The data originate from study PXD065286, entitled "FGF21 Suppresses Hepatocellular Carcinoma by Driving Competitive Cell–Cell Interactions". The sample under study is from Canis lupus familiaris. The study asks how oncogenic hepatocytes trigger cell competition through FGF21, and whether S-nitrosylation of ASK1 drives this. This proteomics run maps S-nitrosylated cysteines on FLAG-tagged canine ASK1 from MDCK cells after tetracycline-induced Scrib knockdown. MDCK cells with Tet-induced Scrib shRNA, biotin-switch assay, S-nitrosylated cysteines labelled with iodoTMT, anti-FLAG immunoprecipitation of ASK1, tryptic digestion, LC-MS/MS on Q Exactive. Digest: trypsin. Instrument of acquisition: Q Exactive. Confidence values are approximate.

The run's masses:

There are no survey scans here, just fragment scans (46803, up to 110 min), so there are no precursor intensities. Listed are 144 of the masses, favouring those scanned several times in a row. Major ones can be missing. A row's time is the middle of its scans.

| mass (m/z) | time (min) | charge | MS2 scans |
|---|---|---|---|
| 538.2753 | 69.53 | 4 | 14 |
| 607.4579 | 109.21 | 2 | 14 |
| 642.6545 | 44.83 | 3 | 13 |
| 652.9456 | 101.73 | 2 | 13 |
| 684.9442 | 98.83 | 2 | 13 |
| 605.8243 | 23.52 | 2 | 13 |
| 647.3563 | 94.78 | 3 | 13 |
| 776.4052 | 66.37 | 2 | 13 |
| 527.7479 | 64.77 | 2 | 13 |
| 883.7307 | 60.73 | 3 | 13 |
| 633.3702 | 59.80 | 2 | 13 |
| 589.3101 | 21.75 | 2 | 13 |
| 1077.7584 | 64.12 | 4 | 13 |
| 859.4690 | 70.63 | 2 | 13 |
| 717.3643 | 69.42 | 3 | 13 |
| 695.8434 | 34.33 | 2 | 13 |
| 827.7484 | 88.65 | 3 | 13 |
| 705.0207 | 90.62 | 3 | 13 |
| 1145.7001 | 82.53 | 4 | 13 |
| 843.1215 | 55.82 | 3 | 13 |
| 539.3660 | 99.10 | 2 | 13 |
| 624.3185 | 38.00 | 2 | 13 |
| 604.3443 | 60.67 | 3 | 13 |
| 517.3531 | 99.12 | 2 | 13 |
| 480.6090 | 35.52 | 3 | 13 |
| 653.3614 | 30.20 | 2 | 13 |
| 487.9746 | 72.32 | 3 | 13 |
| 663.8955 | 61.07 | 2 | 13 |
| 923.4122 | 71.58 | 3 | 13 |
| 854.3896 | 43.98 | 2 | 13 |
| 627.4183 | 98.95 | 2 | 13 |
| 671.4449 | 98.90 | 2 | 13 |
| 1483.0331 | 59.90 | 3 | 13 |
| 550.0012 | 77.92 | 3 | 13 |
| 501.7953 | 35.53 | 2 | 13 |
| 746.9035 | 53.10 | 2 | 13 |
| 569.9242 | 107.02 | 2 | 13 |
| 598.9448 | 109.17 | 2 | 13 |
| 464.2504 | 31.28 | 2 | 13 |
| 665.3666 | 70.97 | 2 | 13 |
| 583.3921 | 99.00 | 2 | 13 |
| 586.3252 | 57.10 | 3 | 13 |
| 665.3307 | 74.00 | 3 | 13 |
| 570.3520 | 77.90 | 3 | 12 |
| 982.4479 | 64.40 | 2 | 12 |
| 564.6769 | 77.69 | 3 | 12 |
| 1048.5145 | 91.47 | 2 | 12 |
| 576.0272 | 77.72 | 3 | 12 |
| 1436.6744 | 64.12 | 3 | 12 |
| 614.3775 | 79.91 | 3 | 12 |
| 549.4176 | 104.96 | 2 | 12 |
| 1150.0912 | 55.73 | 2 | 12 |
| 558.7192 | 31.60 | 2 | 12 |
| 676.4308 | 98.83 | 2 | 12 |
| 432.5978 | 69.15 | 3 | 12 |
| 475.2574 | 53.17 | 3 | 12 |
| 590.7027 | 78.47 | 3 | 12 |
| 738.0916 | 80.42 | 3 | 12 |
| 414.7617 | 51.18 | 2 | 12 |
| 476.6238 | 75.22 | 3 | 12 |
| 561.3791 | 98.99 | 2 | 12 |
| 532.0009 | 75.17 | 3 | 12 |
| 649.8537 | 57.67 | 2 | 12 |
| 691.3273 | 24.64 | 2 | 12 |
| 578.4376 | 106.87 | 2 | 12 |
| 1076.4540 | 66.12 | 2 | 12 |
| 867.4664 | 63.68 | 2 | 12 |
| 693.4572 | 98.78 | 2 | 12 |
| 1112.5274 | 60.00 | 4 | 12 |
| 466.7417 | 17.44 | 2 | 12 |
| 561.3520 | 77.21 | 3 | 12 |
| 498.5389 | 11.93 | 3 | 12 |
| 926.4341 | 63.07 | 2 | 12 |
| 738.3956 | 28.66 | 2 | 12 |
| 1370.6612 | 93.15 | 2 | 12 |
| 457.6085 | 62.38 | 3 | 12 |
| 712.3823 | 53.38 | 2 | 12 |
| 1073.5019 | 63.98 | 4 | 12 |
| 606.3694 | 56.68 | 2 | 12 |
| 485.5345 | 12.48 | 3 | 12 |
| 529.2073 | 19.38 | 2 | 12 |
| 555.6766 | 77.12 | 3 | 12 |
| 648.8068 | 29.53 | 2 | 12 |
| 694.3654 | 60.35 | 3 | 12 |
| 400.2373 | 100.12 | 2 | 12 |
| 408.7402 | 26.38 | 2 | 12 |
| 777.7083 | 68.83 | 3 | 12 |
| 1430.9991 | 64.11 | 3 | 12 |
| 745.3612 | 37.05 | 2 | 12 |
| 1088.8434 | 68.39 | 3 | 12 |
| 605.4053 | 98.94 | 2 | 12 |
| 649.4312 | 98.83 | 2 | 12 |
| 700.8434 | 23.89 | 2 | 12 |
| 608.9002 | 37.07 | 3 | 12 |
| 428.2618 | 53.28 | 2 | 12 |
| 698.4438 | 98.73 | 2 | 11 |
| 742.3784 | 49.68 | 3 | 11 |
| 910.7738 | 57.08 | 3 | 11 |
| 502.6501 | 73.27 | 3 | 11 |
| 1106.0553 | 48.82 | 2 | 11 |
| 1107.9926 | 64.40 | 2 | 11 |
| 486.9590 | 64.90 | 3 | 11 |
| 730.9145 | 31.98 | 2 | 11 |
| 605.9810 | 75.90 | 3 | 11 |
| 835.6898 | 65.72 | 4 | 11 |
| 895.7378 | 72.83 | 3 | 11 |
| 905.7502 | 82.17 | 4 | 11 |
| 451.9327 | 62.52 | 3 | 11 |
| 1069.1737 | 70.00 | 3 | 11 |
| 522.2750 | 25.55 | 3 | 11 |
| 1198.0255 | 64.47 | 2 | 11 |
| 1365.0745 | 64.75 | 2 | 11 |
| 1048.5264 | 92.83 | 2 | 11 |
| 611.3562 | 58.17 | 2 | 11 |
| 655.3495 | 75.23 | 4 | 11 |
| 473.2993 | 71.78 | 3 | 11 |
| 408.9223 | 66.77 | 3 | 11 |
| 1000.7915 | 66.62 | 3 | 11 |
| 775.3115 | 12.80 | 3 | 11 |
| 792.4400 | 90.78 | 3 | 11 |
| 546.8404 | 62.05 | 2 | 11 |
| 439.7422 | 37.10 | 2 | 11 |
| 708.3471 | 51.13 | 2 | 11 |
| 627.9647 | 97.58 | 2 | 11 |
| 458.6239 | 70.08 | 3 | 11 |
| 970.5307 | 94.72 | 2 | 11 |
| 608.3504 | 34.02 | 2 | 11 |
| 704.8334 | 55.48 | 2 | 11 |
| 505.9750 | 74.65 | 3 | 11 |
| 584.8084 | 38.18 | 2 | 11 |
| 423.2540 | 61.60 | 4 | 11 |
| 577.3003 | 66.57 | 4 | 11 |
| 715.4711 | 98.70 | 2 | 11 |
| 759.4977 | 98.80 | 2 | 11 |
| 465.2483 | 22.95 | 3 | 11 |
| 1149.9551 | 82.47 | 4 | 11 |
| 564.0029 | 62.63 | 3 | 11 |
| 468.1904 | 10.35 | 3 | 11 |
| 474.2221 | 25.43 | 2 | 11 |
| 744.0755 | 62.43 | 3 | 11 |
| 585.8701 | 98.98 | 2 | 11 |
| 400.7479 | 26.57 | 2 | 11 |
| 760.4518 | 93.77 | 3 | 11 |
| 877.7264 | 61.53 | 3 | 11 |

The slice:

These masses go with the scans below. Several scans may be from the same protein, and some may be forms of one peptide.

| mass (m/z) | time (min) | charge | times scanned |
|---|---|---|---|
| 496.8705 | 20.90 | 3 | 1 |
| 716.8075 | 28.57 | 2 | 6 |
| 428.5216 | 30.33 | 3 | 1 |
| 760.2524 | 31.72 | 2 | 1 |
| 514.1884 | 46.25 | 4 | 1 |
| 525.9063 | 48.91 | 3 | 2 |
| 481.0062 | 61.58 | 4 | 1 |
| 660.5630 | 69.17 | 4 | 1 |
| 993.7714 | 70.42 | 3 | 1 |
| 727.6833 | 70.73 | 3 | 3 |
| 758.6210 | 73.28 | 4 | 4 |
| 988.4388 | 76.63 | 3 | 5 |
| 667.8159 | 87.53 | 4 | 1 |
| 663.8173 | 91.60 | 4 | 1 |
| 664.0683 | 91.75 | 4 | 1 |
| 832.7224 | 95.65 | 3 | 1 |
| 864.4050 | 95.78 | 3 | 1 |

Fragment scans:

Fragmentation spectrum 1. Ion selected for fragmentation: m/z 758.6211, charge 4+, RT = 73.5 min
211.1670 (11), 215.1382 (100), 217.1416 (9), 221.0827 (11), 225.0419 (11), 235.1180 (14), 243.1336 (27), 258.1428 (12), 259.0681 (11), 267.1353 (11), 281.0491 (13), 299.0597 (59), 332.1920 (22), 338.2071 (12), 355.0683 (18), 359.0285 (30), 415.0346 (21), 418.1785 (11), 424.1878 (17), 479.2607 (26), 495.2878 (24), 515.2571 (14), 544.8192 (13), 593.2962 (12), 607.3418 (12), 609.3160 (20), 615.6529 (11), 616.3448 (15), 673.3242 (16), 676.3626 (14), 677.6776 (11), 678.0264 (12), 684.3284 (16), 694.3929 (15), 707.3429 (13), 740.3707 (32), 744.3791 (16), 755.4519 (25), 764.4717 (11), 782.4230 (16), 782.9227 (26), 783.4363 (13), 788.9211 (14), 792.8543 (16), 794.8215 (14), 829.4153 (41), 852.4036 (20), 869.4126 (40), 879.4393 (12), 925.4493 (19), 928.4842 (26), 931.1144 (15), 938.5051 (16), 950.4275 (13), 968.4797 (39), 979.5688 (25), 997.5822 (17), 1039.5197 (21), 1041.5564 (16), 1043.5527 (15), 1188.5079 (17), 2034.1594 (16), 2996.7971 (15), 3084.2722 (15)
Matches:
* EILAGRPLFPHVLC[+45.9877]HNC[+45.9877]AVEFNFGQK (strong, 90%)
Matched peaks: 215.14 = a2; 869.41 = y7; 968.48 = y8; 740.37 = y6; 243.13 = b2; 479.26 = y4; 979.57 = b9-H2O; 332.19 = y3; 1039.52 = y9; 1188.51 = y10; 997.58 = b9; 616.34 = b11++; 593.30 = y5; 338.21 = b3-H2O; 258.14 = y2-NH3; 607.34 = b11-H2O++

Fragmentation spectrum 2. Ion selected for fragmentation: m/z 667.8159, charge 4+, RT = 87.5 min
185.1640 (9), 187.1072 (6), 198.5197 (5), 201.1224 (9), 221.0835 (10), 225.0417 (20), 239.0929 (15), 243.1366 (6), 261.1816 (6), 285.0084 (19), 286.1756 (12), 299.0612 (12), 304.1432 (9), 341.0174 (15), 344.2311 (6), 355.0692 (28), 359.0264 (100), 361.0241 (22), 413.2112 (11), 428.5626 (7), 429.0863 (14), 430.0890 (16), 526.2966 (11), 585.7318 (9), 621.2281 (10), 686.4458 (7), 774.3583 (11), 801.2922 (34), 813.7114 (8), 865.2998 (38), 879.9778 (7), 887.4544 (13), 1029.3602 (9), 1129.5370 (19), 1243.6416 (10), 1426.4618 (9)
Matches:
* RM[+15.9949]PC[+45.9877]AEDYLSVVLNQLC[+45.9877]VLHEK (strong, 90%)
Matched peaks: 865.30 = b7; 1129.54 = y9; 887.45 = y7; 286.18 = internal SVV; 526.30 = y4; 413.21 = y3; 774.36 = y6; 621.23 = b5; 304.14 = b2

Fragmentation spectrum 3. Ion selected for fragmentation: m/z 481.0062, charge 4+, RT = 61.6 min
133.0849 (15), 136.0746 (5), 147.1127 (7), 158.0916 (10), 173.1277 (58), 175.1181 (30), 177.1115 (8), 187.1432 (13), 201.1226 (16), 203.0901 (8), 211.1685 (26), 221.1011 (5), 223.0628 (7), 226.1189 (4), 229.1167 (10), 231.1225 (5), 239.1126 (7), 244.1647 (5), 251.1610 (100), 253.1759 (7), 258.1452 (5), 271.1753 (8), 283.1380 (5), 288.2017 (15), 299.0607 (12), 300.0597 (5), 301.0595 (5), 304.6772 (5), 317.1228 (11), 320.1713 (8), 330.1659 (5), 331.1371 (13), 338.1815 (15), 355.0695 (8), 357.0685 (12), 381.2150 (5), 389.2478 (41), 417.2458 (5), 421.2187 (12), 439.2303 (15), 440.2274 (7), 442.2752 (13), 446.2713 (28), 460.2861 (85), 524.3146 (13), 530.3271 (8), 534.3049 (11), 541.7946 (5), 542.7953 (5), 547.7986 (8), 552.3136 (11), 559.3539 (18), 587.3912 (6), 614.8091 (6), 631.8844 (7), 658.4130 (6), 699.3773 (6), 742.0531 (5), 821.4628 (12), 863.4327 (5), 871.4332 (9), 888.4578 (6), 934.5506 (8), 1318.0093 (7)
Matches:
* SLHTLFGDKLC[+45.9877]TVATLR (strong, 90%)
Matched peaks: 460.29 = y4; 173.13 = a2; 389.25 = y3; 175.12 = y1; 559.35 = y5; 201.12 = b2; 439.23 = b4; 288.20 = y2; 338.18 = b3; 442.28 = y4-H2O; 524.31 = a5; 421.22 = b4-H2O; 552.31 = b5; 534.30 = b5-H2O; 158.09 = y1-NH3; 871.43 = b8; 547.80 = b10-H2O++; 320.17 = b3-H2O; 271.18 = y2-NH3; 239.11 = internal HT; 699.38 = b6; 221.10 = internal HT-H2O

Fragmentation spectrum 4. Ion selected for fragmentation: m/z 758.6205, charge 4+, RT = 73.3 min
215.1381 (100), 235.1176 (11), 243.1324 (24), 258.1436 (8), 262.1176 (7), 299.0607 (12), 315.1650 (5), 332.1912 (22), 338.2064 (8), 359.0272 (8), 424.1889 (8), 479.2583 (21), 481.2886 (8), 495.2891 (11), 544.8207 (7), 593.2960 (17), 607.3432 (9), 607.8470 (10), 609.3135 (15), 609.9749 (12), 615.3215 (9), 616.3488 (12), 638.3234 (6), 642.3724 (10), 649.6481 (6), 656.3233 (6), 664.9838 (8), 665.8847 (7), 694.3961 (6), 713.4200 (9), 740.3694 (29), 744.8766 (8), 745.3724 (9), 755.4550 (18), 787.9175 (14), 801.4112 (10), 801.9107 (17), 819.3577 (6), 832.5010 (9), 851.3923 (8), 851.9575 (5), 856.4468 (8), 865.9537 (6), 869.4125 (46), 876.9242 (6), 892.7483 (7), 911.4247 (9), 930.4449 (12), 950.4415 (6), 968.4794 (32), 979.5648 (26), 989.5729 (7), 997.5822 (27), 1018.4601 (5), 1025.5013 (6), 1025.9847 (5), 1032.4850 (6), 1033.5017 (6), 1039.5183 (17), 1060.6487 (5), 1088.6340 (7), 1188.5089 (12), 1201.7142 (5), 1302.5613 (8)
The same precursor as scan 1 and at about the same time. Recurring here: that scan's y3, y4, y5, y6, y7, y8, y9 and y10.
Matches:
* EILAGRPLFPHVLC[+45.9877]HNC[+45.9877]AVEFNFGQK (strong, 90%)
Matched peaks: 215.14 = a2; 869.41 = y7; 968.48 = y8; 740.37 = y6; 997.58 = b9; 979.56 = b9-H2O; 243.13 = b2; 332.19 = y3; 479.26 = y4; 593.30 = y5; 1039.52 = y9; 787.92 = b14-H2O++; 930.44 = y24+++; 616.35 = b11++; 1188.51 = y10; 235.12 = internal PH; 607.85 = b11-H2O++ isotope; 713.42 = b13-H2O++; 607.34 = b11-H2O++; 832.50 = b8-H2O; 615.32 = b16+++; 1302.56 = y11; 856.45 = b15-H2O++; 851.39 = y7-H2O; 664.98 = b17+++; 338.21 = b3-H2O; 258.14 = y2-NH3; 665.88 = b12++; 892.75 = y23+++; 262.12 = internal FN; 1032.49 = b18++; 315.17 = y3-NH3

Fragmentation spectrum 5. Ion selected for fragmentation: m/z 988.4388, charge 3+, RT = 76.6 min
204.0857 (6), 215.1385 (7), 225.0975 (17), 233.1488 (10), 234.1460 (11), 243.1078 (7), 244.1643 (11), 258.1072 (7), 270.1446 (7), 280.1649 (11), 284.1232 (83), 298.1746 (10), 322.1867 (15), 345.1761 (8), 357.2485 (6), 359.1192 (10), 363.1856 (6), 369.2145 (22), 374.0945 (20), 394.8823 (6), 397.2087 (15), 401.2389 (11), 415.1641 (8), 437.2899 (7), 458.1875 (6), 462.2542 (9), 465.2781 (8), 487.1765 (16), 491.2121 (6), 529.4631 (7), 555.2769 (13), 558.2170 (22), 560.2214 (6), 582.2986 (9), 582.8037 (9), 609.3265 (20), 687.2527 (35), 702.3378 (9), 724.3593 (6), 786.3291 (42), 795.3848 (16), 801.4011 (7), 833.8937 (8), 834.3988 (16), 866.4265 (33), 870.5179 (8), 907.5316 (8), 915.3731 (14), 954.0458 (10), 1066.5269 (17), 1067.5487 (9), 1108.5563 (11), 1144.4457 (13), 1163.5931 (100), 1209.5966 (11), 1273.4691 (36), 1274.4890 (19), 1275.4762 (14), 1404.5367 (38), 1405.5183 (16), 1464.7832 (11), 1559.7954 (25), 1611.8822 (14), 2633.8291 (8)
Matches:
* SHC[+45.9877]IAEVENDEMPADLPSLAADFVESK (strong, 90%)
Matched peaks: 1163.59 = y11; 284.12 = internal PAD; 786.33 = b7; 1404.54 = b12; 1273.47 = b11; 687.25 = b6; 866.43 = y8; 1559.80 = y15; 369.21 = internal PSLA; 558.22 = b5; 374.09 = b3; 609.33 = y5; 1066.53 = y10; 225.10 = b2; 795.38 = y7; 487.18 = b4; 397.21 = internal PADL; 915.37 = b8; 1144.45 = b10; 555.28 = internal PSLAAD; 234.15 = y2; 280.16 = internal LPS-H2O; 298.17 = internal LPS; 359.12 = internal END; 462.25 = y4; 582.30 = y11++; 582.80 = y11++ isotope; 415.16 = internal MPAD; 345.18 = y3-H2O; 258.11 = internal AAD; 458.19 = b8++; 724.36 = y6; 363.19 = y3; 491.21 = internal DFVE

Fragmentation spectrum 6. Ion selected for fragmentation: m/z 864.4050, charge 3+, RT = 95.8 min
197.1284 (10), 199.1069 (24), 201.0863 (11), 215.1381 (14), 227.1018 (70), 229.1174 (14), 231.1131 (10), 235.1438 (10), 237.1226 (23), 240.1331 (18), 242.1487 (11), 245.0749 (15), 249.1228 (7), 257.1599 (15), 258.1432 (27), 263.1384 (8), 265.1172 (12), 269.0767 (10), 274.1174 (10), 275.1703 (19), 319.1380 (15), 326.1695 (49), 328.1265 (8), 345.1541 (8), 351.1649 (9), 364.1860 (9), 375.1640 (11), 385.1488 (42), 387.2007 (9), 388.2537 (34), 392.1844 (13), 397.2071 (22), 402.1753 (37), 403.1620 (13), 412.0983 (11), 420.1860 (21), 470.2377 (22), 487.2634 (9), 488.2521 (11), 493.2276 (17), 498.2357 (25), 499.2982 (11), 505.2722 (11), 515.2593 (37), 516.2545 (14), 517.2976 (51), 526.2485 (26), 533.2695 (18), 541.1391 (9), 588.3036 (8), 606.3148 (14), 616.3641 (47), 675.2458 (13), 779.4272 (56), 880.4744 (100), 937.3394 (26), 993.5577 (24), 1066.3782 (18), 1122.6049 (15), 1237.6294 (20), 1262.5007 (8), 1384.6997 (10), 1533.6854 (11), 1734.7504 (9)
Matches:
* GNFTLPEVAEC[+45.9877]FDEITYVELQK (strong, 90%)
Matched peaks: 880.47 = y7; 227.10 = internal PE; 779.43 = y6; 517.30 = y4; 326.17 = internal PEV; 616.36 = y5; 515.26 = b5-H2O; 402.18 = b4-H2O; 388.25 = y3; 258.14 = y2-NH3; 526.25 = internal PEVAE; 199.11 = internal PE-CO; 993.56 = y8; 237.12 = internal TY-CO; 397.21 = internal PEVA; 420.19 = b4; 1237.63 = y10; 275.17 = y2; 533.27 = b5; 493.23 = internal TYVE; 319.14 = b3; 1122.60 = y9; 245.07 = internal DE; 257.16 = y2-H2O; 215.14 = internal TL; 229.12 = internal EV; 403.16 = b4-NH3; 675.25 = internal PEVAEC[+45.9877]; 265.12 = internal TY; 242.15 = internal LQ; 505.27 = a5; 1533.69 = y12; 412.10 = internal C[+45.9877]FD; 201.09 = internal AE; 231.11 = internal FT-H2O; 197.13 = internal TL-H2O; 235.14 = internal YV-CO; 1384.70 = y11; 364.19 = internal TYV; 541.14 = internal EC[+45.9877]FD; 263.14 = internal YV; 249.12 = internal FT

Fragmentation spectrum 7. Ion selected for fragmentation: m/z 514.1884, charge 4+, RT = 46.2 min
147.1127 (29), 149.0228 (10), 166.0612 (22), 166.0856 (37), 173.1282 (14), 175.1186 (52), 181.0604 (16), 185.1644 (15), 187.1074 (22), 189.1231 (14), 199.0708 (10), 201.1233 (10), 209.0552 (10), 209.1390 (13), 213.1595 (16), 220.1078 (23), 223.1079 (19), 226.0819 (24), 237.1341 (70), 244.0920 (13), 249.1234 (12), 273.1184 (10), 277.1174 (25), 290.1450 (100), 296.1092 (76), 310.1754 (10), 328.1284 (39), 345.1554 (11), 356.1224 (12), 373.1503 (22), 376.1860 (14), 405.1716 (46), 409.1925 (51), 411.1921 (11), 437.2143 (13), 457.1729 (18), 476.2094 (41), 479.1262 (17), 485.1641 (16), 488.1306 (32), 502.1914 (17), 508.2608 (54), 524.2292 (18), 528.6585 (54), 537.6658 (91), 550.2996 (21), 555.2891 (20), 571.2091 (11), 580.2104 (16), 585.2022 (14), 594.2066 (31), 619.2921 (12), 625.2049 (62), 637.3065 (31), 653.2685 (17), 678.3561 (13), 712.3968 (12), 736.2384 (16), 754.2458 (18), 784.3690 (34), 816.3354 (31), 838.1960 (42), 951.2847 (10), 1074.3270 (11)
Matches:
* VHTEC[+45.9877]C[+45.9877]HGDLLEC[+45.9877]ADDR (strong, 90%)
Matched peaks: 290.15 = y2; 537.67 = b9++; 237.13 = b2; 625.20 = y5; 528.66 = b9-H2O++; 175.12 = y1; 405.17 = y3; 476.21 = y4; 594.21 = b10++; 754.25 = y6; 736.24 = y6-H2O; 585.20 = b10-H2O++; 209.14 = a2; 1074.33 = b9; 273.12 = y2-NH3

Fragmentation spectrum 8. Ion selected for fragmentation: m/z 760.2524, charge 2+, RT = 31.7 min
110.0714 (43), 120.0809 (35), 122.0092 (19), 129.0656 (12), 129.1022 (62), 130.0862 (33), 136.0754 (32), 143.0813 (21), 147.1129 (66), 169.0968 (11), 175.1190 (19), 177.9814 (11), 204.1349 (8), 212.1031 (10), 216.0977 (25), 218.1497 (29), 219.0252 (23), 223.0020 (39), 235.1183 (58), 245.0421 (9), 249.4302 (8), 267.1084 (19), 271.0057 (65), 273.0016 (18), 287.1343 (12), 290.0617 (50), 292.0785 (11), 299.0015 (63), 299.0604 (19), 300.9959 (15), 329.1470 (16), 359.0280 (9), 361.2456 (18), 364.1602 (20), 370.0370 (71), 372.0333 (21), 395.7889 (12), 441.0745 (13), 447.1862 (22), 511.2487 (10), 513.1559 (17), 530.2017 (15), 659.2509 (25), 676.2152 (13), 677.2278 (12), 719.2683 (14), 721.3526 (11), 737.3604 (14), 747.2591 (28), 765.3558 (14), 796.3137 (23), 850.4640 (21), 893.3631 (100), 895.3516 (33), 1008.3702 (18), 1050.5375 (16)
Matches:
* C[+45.9877]C[+45.9877]AAADPHEC[+45.9877]YAK (strong, 90%)
Matched peaks: 893.36 = y7; 370.04 = b3; 147.11 = y1; 271.01 = a2; 299.00 = b2; 129.10 = y1-H2O; 235.12 = internal PH; 110.07 = Imm-H; 130.09 = y1-NH3; 136.08 = Imm-Y; 218.15 = y2; 747.26 = internal PHEC[+45.9877]YA; 659.25 = y5; 796.31 = y6; 447.19 = y7++; 143.08 = internal AA; 364.16 = internal PHE; 122.01 = a1; 267.11 = internal HE; 513.16 = internal PHEC[+45.9877]; 329.15 = internal AAAD; 441.07 = b4; 292.08 = internal C[+45.9877]AA

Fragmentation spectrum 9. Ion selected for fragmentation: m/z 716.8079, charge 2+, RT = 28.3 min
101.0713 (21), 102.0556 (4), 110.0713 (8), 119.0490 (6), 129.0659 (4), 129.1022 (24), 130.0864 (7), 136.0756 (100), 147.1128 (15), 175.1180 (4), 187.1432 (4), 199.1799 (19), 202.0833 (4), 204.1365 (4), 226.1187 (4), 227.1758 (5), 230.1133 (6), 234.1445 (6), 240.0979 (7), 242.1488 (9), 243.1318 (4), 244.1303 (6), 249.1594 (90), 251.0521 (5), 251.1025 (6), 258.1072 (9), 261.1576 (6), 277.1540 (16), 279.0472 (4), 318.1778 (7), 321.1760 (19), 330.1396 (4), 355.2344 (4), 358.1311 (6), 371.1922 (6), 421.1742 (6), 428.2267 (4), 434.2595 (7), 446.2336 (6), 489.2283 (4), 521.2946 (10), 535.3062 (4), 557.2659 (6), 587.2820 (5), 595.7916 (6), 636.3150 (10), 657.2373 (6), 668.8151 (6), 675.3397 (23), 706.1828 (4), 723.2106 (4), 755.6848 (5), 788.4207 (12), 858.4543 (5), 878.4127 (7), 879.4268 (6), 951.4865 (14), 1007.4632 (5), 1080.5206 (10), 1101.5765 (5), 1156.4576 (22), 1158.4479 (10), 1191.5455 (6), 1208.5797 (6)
Matches:
* YIC[+45.9877]ENQDSISSK (strong, 90%)
Matched peaks: 136.08 = Imm-Y; 249.16 = a2; 129.10 = y1-H2O; 1156.46 = y10; 101.07 = Imm-Q; 321.18 = y3; 277.15 = b2; 147.11 = y1; 521.29 = y5; 636.32 = y6; 434.26 = y4; 130.09 = y1-NH3; 878.41 = y8; 234.14 = y2; 1007.46 = y9; 251.05 = internal C[+45.9877]E-CO; 279.05 = internal C[+45.9877]E; 102.06 = Imm-E

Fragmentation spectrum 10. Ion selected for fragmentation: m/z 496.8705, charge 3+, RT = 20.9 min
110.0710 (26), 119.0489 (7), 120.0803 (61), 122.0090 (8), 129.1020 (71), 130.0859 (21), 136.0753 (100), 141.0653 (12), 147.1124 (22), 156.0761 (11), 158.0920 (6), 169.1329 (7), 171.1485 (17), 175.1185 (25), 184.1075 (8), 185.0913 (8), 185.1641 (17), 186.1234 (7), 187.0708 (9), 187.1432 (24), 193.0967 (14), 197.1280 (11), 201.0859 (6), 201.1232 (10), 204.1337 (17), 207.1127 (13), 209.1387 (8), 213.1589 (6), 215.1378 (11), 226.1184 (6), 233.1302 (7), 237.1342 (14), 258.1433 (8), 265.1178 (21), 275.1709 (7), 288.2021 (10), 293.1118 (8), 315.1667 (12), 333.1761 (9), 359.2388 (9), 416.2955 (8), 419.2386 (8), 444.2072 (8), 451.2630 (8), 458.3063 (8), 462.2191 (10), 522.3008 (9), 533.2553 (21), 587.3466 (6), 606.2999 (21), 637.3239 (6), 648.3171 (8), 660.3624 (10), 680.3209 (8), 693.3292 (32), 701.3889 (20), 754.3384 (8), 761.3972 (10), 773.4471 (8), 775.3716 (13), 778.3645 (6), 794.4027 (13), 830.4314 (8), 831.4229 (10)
Matches:
* ADDKETC[+45.9877]FAEEGK (strong, 90%)
Matched peaks: 129.10 = y1-H2O; 120.08 = Imm-F; 147.11 = y1; 130.09 = y1-NH3; 533.26 = y5; 204.13 = y2; 315.17 = y3-H2O; 462.22 = y4; 333.18 = y3; 187.07 = b2; 444.21 = y4-H2O; 680.32 = y6; 186.12 = y2-H2O

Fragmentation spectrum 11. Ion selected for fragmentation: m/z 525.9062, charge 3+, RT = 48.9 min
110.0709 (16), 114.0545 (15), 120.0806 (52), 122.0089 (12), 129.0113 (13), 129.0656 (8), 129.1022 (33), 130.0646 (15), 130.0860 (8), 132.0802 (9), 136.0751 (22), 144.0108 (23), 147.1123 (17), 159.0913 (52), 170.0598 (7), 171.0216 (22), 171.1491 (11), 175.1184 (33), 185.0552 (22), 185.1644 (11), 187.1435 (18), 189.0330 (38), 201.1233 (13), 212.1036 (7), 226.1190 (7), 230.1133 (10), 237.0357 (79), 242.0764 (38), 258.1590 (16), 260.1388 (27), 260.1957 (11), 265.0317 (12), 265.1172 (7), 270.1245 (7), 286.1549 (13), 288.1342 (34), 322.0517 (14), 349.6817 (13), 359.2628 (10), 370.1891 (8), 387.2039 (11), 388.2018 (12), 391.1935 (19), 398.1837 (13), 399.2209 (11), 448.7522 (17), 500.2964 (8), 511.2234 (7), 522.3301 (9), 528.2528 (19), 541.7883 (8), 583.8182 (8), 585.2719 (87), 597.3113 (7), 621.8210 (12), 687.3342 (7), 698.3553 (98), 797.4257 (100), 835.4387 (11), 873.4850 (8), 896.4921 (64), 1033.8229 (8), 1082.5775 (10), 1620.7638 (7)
Matches:
* DC[+45.9877]GATWVVLGHSER (strong, 90%)
Matched peaks: 797.43 = y7; 698.36 = y6; 585.27 = y5; 237.04 = a2; 896.49 = y8; 159.09 = Imm-W; 288.13 = internal TW; 175.12 = y1; 260.14 = internal TW-CO; 528.25 = y4; 391.19 = y3; 448.75 = y8++; 110.07 = Imm-H; 322.05 = b3; 349.68 = y6++; 286.15 = y2-H2O; 265.03 = b2; 387.20 = internal TWV; 399.22 = y7++; 1082.58 = y9; 230.11 = internal GAT; 541.79 = y9++; 129.07 = internal GA; 511.22 = y4-NH3; 270.12 = internal TW-H2O; 212.10 = internal GAT-H2O

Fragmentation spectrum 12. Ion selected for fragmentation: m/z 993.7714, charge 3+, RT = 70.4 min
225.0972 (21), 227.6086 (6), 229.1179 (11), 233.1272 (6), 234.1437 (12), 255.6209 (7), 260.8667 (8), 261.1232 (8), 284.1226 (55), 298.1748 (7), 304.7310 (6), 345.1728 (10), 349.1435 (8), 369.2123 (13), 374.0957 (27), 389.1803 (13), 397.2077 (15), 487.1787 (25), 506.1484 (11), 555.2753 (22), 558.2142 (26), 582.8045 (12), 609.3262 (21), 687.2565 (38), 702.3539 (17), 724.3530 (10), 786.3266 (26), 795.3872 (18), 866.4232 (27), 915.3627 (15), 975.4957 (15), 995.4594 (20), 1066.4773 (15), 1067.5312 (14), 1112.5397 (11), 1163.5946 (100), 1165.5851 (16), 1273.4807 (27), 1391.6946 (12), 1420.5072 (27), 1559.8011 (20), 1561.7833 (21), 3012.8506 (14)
Relative to scan 5, the neutral mass is about 16.00 Da heavier. Shared peaks include scan 5's b11, y2, y5, y6, y7, y8, y11 and y15. Moved by the same mass: that scan's b12 to 1420.51.
Matches:
* SHC[+45.9877]IAEVENDEM[+15.9949]PADLPSLAADFVESK (strong, 90%)
Matched peaks: 1163.59 = y11; 284.12 = internal PAD; 687.26 = b6; 866.42 = y8; 374.10 = b3; 1273.48 = b11; 1420.51 = b12; 558.21 = b5; 786.33 = b7; 487.18 = b4; 555.28 = internal PSLAAD; 609.33 = y5; 225.10 = b2; 1559.80 = y15; 795.39 = y7; 397.21 = internal PADL; 915.36 = b8; 369.21 = internal PSLA; 1391.69 = y13; 234.14 = y2; 229.12 = internal EV; 724.35 = y6; 345.17 = y3-H2O; 298.17 = internal LPS

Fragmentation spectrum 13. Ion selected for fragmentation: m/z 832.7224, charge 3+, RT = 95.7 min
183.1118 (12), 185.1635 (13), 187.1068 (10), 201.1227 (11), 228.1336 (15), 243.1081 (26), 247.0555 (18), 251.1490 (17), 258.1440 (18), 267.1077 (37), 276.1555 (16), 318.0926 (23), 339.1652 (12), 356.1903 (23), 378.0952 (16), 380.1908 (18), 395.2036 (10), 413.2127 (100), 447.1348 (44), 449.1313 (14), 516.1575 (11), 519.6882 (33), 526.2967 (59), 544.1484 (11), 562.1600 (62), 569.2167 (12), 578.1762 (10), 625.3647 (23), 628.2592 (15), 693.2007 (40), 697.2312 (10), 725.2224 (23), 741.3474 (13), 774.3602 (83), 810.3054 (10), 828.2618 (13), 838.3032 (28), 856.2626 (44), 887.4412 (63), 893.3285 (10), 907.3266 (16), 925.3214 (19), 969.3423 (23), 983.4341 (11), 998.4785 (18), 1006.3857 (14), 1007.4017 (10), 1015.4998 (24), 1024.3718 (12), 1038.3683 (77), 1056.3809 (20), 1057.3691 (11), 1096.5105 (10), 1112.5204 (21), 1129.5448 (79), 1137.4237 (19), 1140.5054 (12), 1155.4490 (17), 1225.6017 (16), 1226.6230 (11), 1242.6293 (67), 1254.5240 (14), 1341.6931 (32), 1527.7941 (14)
Relative to scan 2, this peptide measures about 172.09 Da lighter. Recurring here: scan 2's y3, y4, y6, y7 and y9. Moved by the same mass: that scan's b5 to 449.13 (b4 here), b7 to 693.20 (b6 here).
Matches:
* MPC[+45.9877]AEDYLSVVLNQLC[+45.9877]VLHEK (moderate, 65%)
* PMC[+45.9877]AEDYLSVVLNQLC[+45.9877]VLHEK (very weak, 25%)
Matched peaks for the leading candidate: 413.21 = y3; 774.36 = y6; 1129.54 = y9; 1038.37 = b9-H2O; 1242.63 = y10; 887.44 = y7; 562.16 = internal PC[+45.9877]AED; 526.30 = y4; 447.13 = internal PC[+45.9877]AE; 856.26 = b7; 693.20 = b6; 267.11 = internal HE; 1341.69 = y11; 243.11 = internal NQ; 1015.50 = y8; 356.19 = internal LNQ; 725.22 = internal PC[+45.9877]AEDY; 318.09 = internal PC[+45.9877]A; 969.34 = b8; 625.36 = y5; 1112.52 = y9-NH3; 1056.38 = b9; 1137.42 = b10-H2O; 247.06 = internal PC[+45.9877]; 258.14 = y2-H2O; 998.48 = y8-NH3; 380.19 = internal LHE; 1155.45 = b10; 251.15 = internal LH; 378.10 = b3; 1225.60 = y10-NH3; 276.16 = y2; 228.13 = internal LN; 449.13 = b4; 1254.52 = b11; 1527.79 = y13; 183.11 = internal LS-H2O; 201.12 = internal LS; 187.11 = internal SV; 578.18 = b5; 395.20 = y3-H2O

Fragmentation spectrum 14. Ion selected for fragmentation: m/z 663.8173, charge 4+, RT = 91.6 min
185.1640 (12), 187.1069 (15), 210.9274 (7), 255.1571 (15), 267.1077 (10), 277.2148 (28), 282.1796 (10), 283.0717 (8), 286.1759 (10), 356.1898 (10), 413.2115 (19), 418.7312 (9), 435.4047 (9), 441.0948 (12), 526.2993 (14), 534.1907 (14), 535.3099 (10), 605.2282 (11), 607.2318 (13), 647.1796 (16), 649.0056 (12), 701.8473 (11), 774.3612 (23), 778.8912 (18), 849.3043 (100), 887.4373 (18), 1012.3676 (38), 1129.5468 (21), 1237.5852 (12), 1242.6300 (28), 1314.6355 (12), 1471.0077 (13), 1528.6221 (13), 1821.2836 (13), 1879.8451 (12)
Relative to scan 2, the neutral mass is about 15.99 Da lighter. The peaks in common include scan 2's y3, y4, y6, y7 and y9. Moved by the same mass: scan 2's b5 to 605.23, b7 to 849.30.
Matches:
* RMPC[+45.9877]AEDYLSVVLNQLC[+45.9877]VLHEK (strong, 90%)
Matched peaks: 849.30 = b7; 1012.37 = b8; 1242.63 = y10; 774.36 = y6; 1129.55 = y9; 413.21 = y3; 887.44 = y7; 187.11 = internal SV; 526.30 = y4; 534.19 = b4; 605.23 = b5; 286.18 = internal SVV; 267.11 = internal HE; 356.19 = internal LNQ

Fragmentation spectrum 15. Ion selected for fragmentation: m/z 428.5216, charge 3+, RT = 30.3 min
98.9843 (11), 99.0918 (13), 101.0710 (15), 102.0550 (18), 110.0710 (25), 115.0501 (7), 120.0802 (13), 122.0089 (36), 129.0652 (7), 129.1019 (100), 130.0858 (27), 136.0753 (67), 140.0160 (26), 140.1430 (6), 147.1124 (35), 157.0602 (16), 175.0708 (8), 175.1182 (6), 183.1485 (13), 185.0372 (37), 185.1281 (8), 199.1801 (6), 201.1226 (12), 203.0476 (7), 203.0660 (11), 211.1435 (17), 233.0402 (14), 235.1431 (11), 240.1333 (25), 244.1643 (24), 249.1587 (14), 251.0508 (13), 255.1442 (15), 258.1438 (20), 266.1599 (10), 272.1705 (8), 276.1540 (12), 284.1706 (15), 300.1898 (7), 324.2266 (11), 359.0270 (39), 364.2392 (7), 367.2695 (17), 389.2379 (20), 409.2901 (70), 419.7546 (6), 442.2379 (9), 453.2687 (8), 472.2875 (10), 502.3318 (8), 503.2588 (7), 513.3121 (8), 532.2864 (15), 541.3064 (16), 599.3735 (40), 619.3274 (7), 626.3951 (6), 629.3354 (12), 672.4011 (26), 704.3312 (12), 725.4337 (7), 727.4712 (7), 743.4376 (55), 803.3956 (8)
Matches:
* EC[+45.9877]C[+45.9877]EKPLLEK (strong, 90%)
Matched peaks: 129.10 = y1-H2O; 599.37 = y5; 147.11 = y1; 130.09 = y1-NH3; 258.14 = y2-H2O; 389.24 = y3; 102.06 = a1; 251.05 = a2; 276.15 = y2; 727.47 = y6; 300.19 = y5++; 364.24 = y6++; 503.26 = y8++; 419.75 = y7-H2O++

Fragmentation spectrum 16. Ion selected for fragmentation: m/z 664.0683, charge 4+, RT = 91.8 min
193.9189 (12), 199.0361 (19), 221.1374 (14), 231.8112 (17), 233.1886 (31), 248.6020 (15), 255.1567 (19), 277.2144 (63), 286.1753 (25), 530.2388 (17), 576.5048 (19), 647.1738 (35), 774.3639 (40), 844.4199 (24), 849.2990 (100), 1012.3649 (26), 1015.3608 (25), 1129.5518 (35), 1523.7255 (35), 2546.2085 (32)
Matches:
* RMPC[+45.9877]AEDYLSVVLNQLC[+45.9877]VLHEK as its M+1 isotope (weak, 60%)
* another sequence or form (weak, 40%)
Matched peaks: 849.30 = b7; 774.36 = y6; 1129.55 = y9; 1523.73 = b13; 1012.36 = b8; 286.18 = internal SVV

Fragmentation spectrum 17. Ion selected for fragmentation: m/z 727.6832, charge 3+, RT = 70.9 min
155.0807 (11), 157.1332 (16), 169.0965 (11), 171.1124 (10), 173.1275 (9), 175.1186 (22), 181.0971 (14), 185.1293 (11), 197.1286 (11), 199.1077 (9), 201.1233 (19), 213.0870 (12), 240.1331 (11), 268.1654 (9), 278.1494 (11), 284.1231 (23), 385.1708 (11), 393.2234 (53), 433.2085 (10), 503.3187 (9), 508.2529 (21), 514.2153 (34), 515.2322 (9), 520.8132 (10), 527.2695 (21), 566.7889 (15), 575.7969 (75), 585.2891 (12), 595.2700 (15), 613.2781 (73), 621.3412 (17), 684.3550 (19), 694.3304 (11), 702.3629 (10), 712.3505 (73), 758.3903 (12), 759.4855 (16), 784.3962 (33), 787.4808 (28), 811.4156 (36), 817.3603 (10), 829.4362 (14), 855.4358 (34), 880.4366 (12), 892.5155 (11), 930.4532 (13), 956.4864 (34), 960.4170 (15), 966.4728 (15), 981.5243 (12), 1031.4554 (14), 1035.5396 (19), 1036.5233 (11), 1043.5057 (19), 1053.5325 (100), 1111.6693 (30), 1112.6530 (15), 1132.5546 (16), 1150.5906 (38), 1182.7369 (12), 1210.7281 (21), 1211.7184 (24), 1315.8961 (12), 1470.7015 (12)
Matches:
* VPADTEVVC[+45.9877]APPTAYIDFAR (strong, 90%)
Matched peaks: 1053.53 = y9; 575.80 = y10++; 712.35 = b7; 613.28 = b6; 393.22 = y3; 1150.59 = y10; 811.42 = b8; 514.22 = internal PADTE; 855.44 = y7; 956.49 = y8; 784.40 = y6; 284.12 = internal PAD; 175.12 = y1; 527.27 = y9++; 508.25 = y4; 684.36 = a7; 1035.54 = y9-H2O; 621.34 = y5; 960.42 = b9; 566.79 = y10-H2O++; 595.27 = b6-H2O; 1031.46 = b10; 181.10 = internal PT-H2O; 585.29 = a6; 385.17 = internal PADT; 1036.52 = y9-NH3; 169.10 = internal PA; 694.33 = b7-H2O; 197.13 = b2; 171.11 = internal PT-CO; 433.21 = internal PTAY; 268.17 = b3; 199.11 = internal PT

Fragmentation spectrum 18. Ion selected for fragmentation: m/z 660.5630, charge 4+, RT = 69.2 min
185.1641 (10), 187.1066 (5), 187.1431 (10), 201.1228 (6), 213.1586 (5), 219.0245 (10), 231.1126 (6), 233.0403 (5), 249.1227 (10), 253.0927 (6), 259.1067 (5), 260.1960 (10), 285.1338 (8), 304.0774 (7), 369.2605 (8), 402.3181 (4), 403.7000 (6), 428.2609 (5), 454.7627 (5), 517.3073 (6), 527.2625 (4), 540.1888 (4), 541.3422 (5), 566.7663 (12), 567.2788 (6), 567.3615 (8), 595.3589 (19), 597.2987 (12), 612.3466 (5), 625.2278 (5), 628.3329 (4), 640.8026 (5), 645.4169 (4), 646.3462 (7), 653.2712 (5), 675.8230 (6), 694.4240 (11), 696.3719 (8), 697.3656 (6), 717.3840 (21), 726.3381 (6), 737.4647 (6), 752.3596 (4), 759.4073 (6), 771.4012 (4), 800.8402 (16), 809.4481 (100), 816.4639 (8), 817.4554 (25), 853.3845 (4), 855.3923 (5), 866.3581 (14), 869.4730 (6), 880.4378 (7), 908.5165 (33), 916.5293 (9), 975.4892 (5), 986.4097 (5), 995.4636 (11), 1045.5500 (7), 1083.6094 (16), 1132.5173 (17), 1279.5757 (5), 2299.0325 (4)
Matches:
* LVRPEVDVMC[+45.9877]TAFHDNEETFLK (strong, 90%)
Matched peaks: 809.45 = b7; 908.52 = b8; 595.36 = b5; 1132.52 = y9; 800.84 = y13++; 866.36 = y14++; 566.77 = y9++; 694.42 = b6; 995.46 = y8; 249.12 = internal TF; 185.16 = a2; 260.20 = y2; 285.13 = internal FH; 369.26 = b3; 567.36 = a5; 880.44 = y7; 231.11 = internal TF-H2O; 726.34 = y12++; 675.82 = y11++; 253.09 = internal HD; 1279.58 = y10; 213.16 = b2; 454.76 = b8++

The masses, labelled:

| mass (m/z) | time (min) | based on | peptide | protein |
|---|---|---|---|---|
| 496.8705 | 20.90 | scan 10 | ADDKETC[+45.9877]FAEEGK | ALB of Homo sapiens, a contaminant |
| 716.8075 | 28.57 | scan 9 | YIC[+45.9877]ENQDSISSK | ALB of Homo sapiens, a contaminant |
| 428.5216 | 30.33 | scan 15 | EC[+45.9877]C[+45.9877]EKPLLEK | ALB of Homo sapiens, a contaminant |
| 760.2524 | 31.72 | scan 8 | C[+45.9877]C[+45.9877]AAADPHEC[+45.9877]YAK | ALB of Homo sapiens, a contaminant |
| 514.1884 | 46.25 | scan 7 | VHTEC[+45.9877]C[+45.9877]HGDLLEC[+45.9877]ADDR | ALB of Homo sapiens, a contaminant |
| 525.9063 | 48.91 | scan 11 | DC[+45.9877]GATWVVLGHSER | TPI1 |
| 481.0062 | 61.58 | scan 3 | SLHTLFGDKLC[+45.9877]TVATLR | ALB of Homo sapiens, a contaminant |
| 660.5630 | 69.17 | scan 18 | LVRPEVDVMC[+45.9877]TAFHDNEETFLK | ALB of Homo sapiens, a contaminant |
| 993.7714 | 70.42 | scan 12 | SHC[+45.9877]IAEVENDEM[+15.9949]PADLPSLAADFVESK | ALB of Homo sapiens, a contaminant |
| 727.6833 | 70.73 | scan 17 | VPADTEVVC[+45.9877]APPTAYIDFAR | TPI1 |
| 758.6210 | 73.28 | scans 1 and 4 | EILAGRPLFPHVLC[+45.9877]HNC[+45.9877]AVEFNFGQK | HNRNPU |
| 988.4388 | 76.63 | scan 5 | SHC[+45.9877]IAEVENDEMPADLPSLAADFVESK | ALB of Homo sapiens, a contaminant |
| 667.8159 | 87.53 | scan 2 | RM[+15.9949]PC[+45.9877]AEDYLSVVLNQLC[+45.9877]VLHEK | ALB of Homo sapiens, a contaminant |
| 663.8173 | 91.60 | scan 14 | RMPC[+45.9877]AEDYLSVVLNQLC[+45.9877]VLHEK | ALB of Homo sapiens, a contaminant |
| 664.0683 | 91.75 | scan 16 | RMPC[+45.9877]AEDYLSVVLNQLC[+45.9877]VLHEK as its M+1 isotope (uncertain) | ALB of Homo sapiens, a contaminant, if the peptide is right |
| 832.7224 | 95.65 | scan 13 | MPC[+45.9877]AEDYLSVVLNQLC[+45.9877]VLHEK (uncertain) | ALB of Homo sapiens, a contaminant, if the peptide is right |
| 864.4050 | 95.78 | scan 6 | GNFTLPEVAEC[+45.9877]FDEITYVELQK | HNRNPU |

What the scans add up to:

- Scans 1, 4 and 6: 2 peptides of Heterogeneous nuclear ribonucleoprotein U (HNRNPU, A0A8C0NQW3). These scans cover residues 437-462 and 638-659 of its 825 residues.
- Scans 2, 3, 5, 7, 8, 9, 10, 12, 14, 15 and 18: 9 peptides of Albumin (ALB, P02768, Homo sapiens), a common contaminant. These scans cover residues 89-105, 139-160, 265-281, 287-298, 301-337, 384-396, 469-490 and 585-597 of its 609 residues. Scans 13 and 16 may belong here too.
- Scans 11 and 17: 2 peptides of Triosephosphate isomerase (TPI1, P54714). These scans cover residues 34-53 and 86-99 of its 249 residues.